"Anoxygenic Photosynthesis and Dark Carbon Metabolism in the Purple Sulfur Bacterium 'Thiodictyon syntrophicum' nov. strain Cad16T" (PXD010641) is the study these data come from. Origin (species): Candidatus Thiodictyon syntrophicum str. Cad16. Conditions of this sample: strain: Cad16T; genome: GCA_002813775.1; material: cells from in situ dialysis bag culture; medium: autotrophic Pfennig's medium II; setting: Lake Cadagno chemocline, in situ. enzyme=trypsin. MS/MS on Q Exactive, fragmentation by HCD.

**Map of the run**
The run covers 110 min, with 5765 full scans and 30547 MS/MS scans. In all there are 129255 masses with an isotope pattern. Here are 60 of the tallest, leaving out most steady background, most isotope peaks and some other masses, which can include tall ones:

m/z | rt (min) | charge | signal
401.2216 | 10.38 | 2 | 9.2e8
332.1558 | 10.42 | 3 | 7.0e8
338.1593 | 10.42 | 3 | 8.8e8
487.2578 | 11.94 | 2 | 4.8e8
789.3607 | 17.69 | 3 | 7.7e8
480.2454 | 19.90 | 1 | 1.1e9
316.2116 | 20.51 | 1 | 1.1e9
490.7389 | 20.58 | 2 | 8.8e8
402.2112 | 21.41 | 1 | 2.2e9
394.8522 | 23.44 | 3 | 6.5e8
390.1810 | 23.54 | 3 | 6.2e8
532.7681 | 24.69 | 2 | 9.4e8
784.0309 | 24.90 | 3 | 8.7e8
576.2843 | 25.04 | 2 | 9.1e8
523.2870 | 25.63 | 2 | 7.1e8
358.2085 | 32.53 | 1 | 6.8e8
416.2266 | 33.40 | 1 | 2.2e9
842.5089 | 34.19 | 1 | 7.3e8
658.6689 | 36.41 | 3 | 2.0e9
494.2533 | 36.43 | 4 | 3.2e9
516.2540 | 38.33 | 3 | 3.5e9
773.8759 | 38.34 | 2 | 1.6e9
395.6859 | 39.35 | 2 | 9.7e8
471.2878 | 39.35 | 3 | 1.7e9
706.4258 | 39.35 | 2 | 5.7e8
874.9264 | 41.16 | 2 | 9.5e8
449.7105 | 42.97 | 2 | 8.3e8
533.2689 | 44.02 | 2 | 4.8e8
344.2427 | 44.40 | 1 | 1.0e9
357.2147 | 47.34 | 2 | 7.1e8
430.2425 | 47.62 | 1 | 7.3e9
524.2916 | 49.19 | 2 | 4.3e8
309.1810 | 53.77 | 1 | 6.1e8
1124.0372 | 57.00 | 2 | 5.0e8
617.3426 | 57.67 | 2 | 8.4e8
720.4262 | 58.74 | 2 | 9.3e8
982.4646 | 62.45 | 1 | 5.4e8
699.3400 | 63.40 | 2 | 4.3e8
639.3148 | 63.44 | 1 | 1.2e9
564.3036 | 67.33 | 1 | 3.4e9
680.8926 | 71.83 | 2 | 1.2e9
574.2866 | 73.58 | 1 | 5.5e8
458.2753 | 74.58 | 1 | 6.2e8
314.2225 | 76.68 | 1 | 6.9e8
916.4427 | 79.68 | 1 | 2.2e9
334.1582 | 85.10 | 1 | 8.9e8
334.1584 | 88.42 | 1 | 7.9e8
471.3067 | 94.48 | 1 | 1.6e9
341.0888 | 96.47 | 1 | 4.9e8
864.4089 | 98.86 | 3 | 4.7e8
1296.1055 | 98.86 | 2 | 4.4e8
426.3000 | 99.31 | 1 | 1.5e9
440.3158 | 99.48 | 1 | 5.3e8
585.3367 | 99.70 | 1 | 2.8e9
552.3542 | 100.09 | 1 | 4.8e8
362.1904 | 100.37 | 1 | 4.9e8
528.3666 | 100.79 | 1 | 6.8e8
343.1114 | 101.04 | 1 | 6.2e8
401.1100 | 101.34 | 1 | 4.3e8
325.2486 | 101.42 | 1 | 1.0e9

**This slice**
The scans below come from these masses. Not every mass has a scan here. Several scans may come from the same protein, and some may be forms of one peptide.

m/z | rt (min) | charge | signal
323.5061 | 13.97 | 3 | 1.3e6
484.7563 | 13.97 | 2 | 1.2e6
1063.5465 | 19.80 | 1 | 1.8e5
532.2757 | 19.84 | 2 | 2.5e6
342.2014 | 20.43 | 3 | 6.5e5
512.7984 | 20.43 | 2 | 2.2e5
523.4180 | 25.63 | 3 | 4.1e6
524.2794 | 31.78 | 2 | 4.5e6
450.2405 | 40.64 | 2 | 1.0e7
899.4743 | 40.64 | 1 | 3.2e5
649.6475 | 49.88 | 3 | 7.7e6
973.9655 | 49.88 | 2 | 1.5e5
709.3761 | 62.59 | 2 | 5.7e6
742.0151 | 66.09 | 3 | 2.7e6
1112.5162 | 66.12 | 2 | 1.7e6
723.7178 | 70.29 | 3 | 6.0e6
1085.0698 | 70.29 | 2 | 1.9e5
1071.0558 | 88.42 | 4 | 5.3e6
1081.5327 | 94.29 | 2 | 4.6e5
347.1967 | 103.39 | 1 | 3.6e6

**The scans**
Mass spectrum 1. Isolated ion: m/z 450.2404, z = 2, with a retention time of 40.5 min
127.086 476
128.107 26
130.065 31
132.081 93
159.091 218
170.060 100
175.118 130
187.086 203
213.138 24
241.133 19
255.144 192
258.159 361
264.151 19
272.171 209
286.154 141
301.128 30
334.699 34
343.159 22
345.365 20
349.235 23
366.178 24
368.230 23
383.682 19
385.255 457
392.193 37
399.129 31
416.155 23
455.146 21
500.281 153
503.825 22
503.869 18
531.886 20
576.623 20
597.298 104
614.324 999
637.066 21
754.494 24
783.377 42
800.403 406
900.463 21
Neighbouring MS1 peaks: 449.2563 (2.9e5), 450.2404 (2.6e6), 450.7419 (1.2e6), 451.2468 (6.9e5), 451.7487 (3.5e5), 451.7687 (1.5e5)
First choice: VWNDLPR
Probability: 99%
Annotation:
614.324 → y5
385.255 → y3
800.403 → y6
258.159 → a2
159.091 → Imm-W
272.171 → y2
255.144 → y2-NH3
500.281 → y4
286.154 → b2
175.118 → y1
597.298 → y5-NH3
783.377 → y6-NH3
392.193 → y6-NH3++
301.128 → int WN
368.230 → y3-NH3
416.155 → int WND
343.159 → int NDL

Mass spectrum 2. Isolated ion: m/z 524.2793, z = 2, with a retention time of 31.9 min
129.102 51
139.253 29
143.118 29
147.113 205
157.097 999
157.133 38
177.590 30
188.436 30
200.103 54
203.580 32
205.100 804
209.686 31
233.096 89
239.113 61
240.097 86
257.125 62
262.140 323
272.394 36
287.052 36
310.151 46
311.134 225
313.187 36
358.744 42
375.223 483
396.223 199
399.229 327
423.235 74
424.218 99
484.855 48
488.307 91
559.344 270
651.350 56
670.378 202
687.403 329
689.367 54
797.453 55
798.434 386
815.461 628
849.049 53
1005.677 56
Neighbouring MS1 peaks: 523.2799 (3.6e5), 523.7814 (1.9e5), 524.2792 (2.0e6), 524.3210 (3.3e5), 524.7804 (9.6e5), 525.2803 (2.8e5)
First choice: TMQQAILDK
Probability: 99%
Annotation:
205.100 → a2
815.461 → y7
375.223 → y3
798.434 → y7-NH3
687.403 → y6
399.229 → y7-H2O++
262.140 → y2
559.344 → y5
147.113 → y1
670.378 → y6-NH3
488.307 → y4
233.096 → b2
257.125 → int QQ
797.453 → y7-H2O
200.103 → int QA
129.102 → y1-H2O
313.187 → int QAI

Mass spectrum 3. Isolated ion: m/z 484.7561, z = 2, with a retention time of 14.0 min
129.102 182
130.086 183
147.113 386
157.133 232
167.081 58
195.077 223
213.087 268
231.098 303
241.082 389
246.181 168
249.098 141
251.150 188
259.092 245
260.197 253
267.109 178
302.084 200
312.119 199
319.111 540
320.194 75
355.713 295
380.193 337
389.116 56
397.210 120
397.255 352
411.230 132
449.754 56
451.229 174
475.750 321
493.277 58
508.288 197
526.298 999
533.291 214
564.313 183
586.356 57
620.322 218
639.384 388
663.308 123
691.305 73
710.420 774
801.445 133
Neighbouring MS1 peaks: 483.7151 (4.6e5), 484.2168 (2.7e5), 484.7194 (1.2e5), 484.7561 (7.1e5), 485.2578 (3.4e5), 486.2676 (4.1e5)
First choice: EEAIEHIK
Probability: 99%
Annotation:
526.298 → y4
710.420 → y6
241.082 → b2-H2O
639.384 → y5
147.113 → y1
397.255 → y3
380.193 → int IEH
475.750 → parent-H2O++
231.098 → a2
355.713 → y6++
260.197 → y2
259.092 → b2
312.119 → b3-H2O
508.288 → y4-H2O
251.150 → int HI
130.086 → y1-NH3
129.102 → y1-H2O
267.109 → int EH
451.229 → int AIEH
249.098 → int EH-H2O
411.230 → y7-H2O++
320.194 → y5++
691.305 → b6-H2O
493.277 → int IEHI

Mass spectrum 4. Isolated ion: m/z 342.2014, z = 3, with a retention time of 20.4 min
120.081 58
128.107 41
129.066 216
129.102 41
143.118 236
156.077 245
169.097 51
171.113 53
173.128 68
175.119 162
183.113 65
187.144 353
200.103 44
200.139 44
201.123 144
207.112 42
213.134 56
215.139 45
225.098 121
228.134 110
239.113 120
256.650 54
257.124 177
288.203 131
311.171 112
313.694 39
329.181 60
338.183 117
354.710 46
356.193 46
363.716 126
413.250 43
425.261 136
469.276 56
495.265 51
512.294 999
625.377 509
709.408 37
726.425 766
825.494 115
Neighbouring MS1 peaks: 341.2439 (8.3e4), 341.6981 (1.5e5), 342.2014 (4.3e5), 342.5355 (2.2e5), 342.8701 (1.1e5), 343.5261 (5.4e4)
First choice: AGAVTISHLR
Probability: 99%
Annotation:
512.294 → y4
726.425 → y6
625.377 → y5
187.144 → int TI-CO
143.118 → int AV-CO
129.066 → b2
175.119 → y1
201.123 → int VT
425.261 → y3
288.203 → y2
363.716 → y6++
225.098 → int SH
338.183 → int ISH
825.494 → y7
228.134 → int GAV
173.128 → int VT-CO
183.113 → int VT-H2O
329.181 → int GAVT
213.134 → y3++
256.650 → y4++
171.113 → int AV
495.265 → y4-NH3
354.710 → y6-H2O++
215.139 → int TI
200.103 → b3
413.250 → y7++

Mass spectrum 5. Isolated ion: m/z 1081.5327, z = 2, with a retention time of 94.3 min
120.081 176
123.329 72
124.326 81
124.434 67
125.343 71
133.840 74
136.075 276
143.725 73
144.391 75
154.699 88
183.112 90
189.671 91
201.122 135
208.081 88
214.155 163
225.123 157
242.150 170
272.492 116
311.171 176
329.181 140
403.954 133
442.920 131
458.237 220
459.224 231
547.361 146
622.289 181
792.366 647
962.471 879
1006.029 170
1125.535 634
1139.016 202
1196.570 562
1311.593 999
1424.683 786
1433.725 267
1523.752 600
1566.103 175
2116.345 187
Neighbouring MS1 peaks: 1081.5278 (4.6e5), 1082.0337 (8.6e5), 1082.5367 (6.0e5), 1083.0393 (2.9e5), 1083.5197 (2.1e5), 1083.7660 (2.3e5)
First choice: QLSFYVIDAYGIAEATGMGR
Probability: 90%
Annotation:
1311.593 → y13
962.471 → y10
1424.683 → y14
792.366 → y8
1125.535 → y11
1523.752 → y15
1196.570 → y12
136.075 → Imm-Y
459.224 → b4-NH3
458.237 → b4-H2O
622.289 → b5-NH3
311.171 → b3-H2O
120.081 → Imm-F
242.150 → b2
214.155 → a2
225.123 → b2-NH3
329.181 → b3
201.122 → int LS
183.112 → int LS-H2O

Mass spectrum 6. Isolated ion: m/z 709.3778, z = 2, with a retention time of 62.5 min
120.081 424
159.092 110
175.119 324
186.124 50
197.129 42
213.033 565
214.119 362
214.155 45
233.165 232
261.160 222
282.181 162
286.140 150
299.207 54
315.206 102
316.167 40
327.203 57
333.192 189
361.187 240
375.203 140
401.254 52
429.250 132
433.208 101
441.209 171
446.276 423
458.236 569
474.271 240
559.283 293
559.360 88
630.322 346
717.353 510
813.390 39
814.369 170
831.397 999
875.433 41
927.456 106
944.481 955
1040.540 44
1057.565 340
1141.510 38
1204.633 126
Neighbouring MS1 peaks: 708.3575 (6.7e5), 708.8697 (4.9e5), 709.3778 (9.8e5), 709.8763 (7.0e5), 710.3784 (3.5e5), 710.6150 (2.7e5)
First choice: GGVFLLNSATPADR
Probability: 99%
Annotation:
831.397 → y8
944.481 → y9
458.236 → y4
717.353 → y7
120.081 → Imm-F
446.276 → a5
214.119 → b3
630.322 → y6
1057.565 → b11
175.119 → y1
559.283 → y5
474.271 → b5
361.187 → b4
233.165 → int FL-CO
261.160 → int FL
333.192 → a4
441.209 → y4-NH3
814.369 → y8-NH3
1204.633 → y11
927.456 → y9-NH3
186.124 → a3
1040.540 → b11-NH3
813.390 → y8-H2O

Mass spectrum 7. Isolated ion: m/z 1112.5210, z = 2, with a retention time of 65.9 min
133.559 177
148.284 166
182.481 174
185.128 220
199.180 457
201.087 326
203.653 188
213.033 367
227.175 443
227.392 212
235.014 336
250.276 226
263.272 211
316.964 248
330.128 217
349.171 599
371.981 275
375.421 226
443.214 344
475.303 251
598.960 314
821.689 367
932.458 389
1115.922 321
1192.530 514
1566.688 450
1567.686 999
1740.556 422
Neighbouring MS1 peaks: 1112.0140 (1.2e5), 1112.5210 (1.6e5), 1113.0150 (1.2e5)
First choice: IIAEETPNYGQGYFQYDSK selected as M+1
Probability: 60%
Other contenders: none of these - 40%
Annotation:
1567.686 → y13 iso1
349.171 → y3
1192.530 → y10
199.180 → a2
1566.688 → y13
227.175 → b2
443.214 → int IAEE
330.128 → int AEE

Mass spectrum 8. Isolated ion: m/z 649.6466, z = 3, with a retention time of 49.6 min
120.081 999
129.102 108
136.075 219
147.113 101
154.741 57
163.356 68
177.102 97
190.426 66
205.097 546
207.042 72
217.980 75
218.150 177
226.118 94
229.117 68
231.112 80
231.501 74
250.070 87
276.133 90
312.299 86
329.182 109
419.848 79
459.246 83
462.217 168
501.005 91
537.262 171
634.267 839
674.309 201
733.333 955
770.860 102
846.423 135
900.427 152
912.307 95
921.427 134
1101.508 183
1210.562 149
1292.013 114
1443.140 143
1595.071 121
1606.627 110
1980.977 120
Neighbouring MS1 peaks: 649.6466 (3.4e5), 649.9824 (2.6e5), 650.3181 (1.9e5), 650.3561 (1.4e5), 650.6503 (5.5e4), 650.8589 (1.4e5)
First choice: FGANPIHSNYLVGDDEAK
Probability: 99%
Annotation:
120.081 → Imm-F
733.333 → y7
634.267 → y6
205.097 → b2
136.075 → Imm-Y
674.309 → y12++
1101.508 → b10
218.150 → y2
462.217 → y4
900.427 → y17++
1210.562 → y11
846.423 → y8
921.427 → b9-NH3
329.182 → y3-H2O
129.102 → y1-H2O
770.860 → y14-NH3++
147.113 → y1
177.102 → a2
276.133 → b3

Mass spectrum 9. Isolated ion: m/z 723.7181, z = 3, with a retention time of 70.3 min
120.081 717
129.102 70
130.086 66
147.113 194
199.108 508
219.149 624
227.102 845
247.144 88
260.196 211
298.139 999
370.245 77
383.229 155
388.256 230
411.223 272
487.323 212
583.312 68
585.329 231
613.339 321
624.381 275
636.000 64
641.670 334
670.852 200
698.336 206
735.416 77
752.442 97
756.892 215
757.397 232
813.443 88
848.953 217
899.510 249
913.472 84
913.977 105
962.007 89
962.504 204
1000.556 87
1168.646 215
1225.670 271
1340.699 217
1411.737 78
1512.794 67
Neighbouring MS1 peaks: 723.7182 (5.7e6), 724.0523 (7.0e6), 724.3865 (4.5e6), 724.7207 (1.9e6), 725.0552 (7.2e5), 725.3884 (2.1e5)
First choice: VFPEALTADGPATFQHVQIK
Probability: 99%
Annotation:
298.139 → int PEA
227.102 → int PE
120.081 → Imm-F
219.149 → a2
199.108 → int PE-CO
641.670 → y18+++
613.339 → y11++
624.381 → y5
411.223 → int PEAL
1225.670 → y11
899.510 → y7
757.397 → y14++ iso1
388.256 → y3
848.953 → y16++
1340.699 → y12
756.892 → y14++
1168.646 → y10
487.323 → y4
260.196 → y2
670.852 → y12++
147.113 → y1
913.977 → y17++ iso1
752.442 → y6
962.007 → y18++
247.144 → b2
813.443 → y15++
1000.556 → y8
913.472 → y17++
1411.737 → y13
735.416 → y6-NH3
370.245 → y3-H2O
129.102 → y1-H2O
583.312 → int PEALTA
1512.794 → y14
130.086 → y1-NH3

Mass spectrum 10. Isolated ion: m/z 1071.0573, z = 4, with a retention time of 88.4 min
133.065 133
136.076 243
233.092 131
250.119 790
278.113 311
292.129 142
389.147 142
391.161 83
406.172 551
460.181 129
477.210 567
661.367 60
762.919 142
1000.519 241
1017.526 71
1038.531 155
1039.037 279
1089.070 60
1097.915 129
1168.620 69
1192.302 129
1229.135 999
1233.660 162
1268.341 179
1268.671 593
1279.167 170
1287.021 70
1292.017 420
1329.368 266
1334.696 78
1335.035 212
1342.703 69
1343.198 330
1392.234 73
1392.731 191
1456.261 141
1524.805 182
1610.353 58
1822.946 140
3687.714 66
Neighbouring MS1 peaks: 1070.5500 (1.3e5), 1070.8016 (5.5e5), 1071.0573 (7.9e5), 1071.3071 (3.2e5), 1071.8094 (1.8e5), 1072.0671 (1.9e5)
First choice: NYQAIDATLAGLHQVQVPGQVTSTFDRPATVPGNAPEFIR selected as M+2
Probability: 90%
Annotation:
1229.135 → y23++
250.119 → a2
1268.671 → y36+++ iso1
477.210 → b4
406.172 → b3
1292.017 → y37+++
1343.198 → y25++ iso1
278.113 → b2
1039.037 → y19++ iso1
136.076 → Imm-Y
1000.519 → y9
1335.035 → y38+++ iso1
1392.731 → y26++ iso1
1524.805 → y14
1268.341 → y36+++
1038.531 → y19++
762.919 → y14++
389.147 → b3-NH3
292.129 → int YQ
1456.261 → b27++
1822.946 → b17
1192.302 → y34+++
460.181 → b4-NH3
1334.696 → y38+++
1392.234 → y26++
1168.620 → y33+++
1342.703 → y25++
661.367 → y5

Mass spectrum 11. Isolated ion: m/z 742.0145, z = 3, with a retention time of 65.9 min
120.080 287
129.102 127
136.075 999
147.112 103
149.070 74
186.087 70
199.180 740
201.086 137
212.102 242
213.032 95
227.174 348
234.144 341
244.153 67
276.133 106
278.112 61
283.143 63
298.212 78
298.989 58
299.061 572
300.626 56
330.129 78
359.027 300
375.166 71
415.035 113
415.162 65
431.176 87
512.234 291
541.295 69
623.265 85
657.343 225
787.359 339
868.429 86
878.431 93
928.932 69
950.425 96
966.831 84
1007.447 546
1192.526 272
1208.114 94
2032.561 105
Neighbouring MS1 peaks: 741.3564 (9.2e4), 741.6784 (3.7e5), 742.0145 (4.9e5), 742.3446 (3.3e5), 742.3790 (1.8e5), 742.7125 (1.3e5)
First choice: IIAEETPNYGQGYFQYDSK selected as M+1
Probability: 99%
Annotation:
136.075 → Imm-Y
199.180 → a2
1007.447 → y8
227.174 → b2
234.144 → y2
787.359 → y6
512.234 → y4
120.080 → Imm-F
1192.526 → y10
212.102 → int PN
657.343 → b6
201.086 → int AE
129.102 → y1-H2O
276.133 → int FQ
147.112 → y1
950.425 → y7
431.176 → int AEET
623.265 → y5-NH3
330.129 → int AEE
298.212 → b3
375.166 → int PNY
186.087 → int GQ
278.112 → int NY

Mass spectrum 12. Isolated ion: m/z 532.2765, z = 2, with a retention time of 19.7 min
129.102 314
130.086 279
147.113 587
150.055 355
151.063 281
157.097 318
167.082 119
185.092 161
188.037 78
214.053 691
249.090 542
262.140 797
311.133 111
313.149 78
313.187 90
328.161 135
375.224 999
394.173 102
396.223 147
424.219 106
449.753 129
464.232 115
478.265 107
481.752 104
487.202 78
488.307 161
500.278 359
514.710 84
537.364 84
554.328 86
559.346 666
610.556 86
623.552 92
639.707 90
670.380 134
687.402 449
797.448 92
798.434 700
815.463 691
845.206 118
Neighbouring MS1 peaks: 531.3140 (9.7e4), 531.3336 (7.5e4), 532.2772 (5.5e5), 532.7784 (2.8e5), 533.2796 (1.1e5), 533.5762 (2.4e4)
Against scan 2, this peptide measures about 15.99 Da heavier. The peaks in common include scan 2's y1, y2, y3, y4, y5, y6 and y7. Moved by the same mass: scan 2's b2 to 249.090.
First choice: TM[Oxidation]QQAILDK
Probability: 99%
Annotation:
375.224 → y3
262.140 → y2
798.434 → y7-NH3
815.463 → y7
559.346 → y5
147.113 → y1
249.090 → b2
687.402 → y6
500.278 → parent-CH4SO++
129.102 → y1-H2O
130.086 → y1-NH3
185.092 → b2-CH4SO
488.307 → y4
328.161 → int QQA
670.380 → y6-NH3
449.753 → y8-CH4SO++
481.752 → y8++
797.448 → y7-H2O
313.187 → int QAI
313.149 → b3-CH4SO
487.202 → b4-H2O

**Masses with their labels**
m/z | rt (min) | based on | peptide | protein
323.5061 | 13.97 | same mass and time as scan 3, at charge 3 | EEAIEHIK | Pyruvate-flavodoxin oxidoreductase (A0A2K8U3Z8)
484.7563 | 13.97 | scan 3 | EEAIEHIK | Pyruvate-flavodoxin oxidoreductase (A0A2K8U3Z8)
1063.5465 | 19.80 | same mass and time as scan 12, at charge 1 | TM[Oxidation]QQAILDK | Pyruvate-flavodoxin oxidoreductase (A0A2K8U3Z8)
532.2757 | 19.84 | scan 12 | TM[Oxidation]QQAILDK | Pyruvate-flavodoxin oxidoreductase (A0A2K8U3Z8)
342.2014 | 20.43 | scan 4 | AGAVTISHLR | Pyruvate-flavodoxin oxidoreductase (A0A2K8U3Z8)
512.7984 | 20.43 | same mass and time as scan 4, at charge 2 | AGAVTISHLR | Pyruvate-flavodoxin oxidoreductase (A0A2K8U3Z8)
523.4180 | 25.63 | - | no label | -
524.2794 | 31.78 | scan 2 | TMQQAILDK | Pyruvate-flavodoxin oxidoreductase (A0A2K8U3Z8)
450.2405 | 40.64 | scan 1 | VWNDLPR | Pyruvate-flavodoxin oxidoreductase (A0A2K8U3Z8)
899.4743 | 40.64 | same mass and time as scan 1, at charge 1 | VWNDLPR | Pyruvate-flavodoxin oxidoreductase (A0A2K8U3Z8)
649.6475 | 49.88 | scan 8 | FGANPIHSNYLVGDDEAK | Pyruvate-flavodoxin oxidoreductase (A0A2K8U3Z8)
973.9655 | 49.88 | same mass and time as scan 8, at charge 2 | FGANPIHSNYLVGDDEAK | Pyruvate-flavodoxin oxidoreductase (A0A2K8U3Z8)
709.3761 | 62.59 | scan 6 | GGVFLLNSATPADR | Pyruvate-flavodoxin oxidoreductase (A0A2K8U3Z8)
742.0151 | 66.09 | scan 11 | IIAEETPNYGQGYFQYDSK selected as M+1 | Pyruvate-flavodoxin oxidoreductase (A0A2K8U3Z8)
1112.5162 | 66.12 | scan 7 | IIAEETPNYGQGYFQYDSK selected as M+1 (uncertain) | Pyruvate-flavodoxin oxidoreductase (A0A2K8U3Z8), if the peptide is right
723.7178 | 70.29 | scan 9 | VFPEALTADGPATFQHVQIK | Pyruvate-flavodoxin oxidoreductase (A0A2K8U3Z8)
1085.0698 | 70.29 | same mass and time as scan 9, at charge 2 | VFPEALTADGPATFQHVQIK | Pyruvate-flavodoxin oxidoreductase (A0A2K8U3Z8)
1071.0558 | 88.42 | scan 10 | NYQAIDATLAGLHQVQVPGQVTSTFDRPATVPGNAPEFIR selected as M+2 | Pyruvate-flavodoxin oxidoreductase (A0A2K8U3Z8)
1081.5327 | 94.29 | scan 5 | QLSFYVIDAYGIAEATGMGR | Pyruvate-flavodoxin oxidoreductase (A0A2K8U3Z8)
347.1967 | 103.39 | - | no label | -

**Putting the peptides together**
- Scans 1, 2, 3, 4, 5, 6, 8, 9, 10, 11 and 12: 10 peptides of Pyruvate-flavodoxin oxidoreductase (THSYN_04340, A0A2K8U3Z8, Candidatus Thiodictyon). These scans cover residues 447-465, 467-494, 516-565, 585-592, 610-649 and 717-736 of its 1199 residues. Scan 7 may belong here too.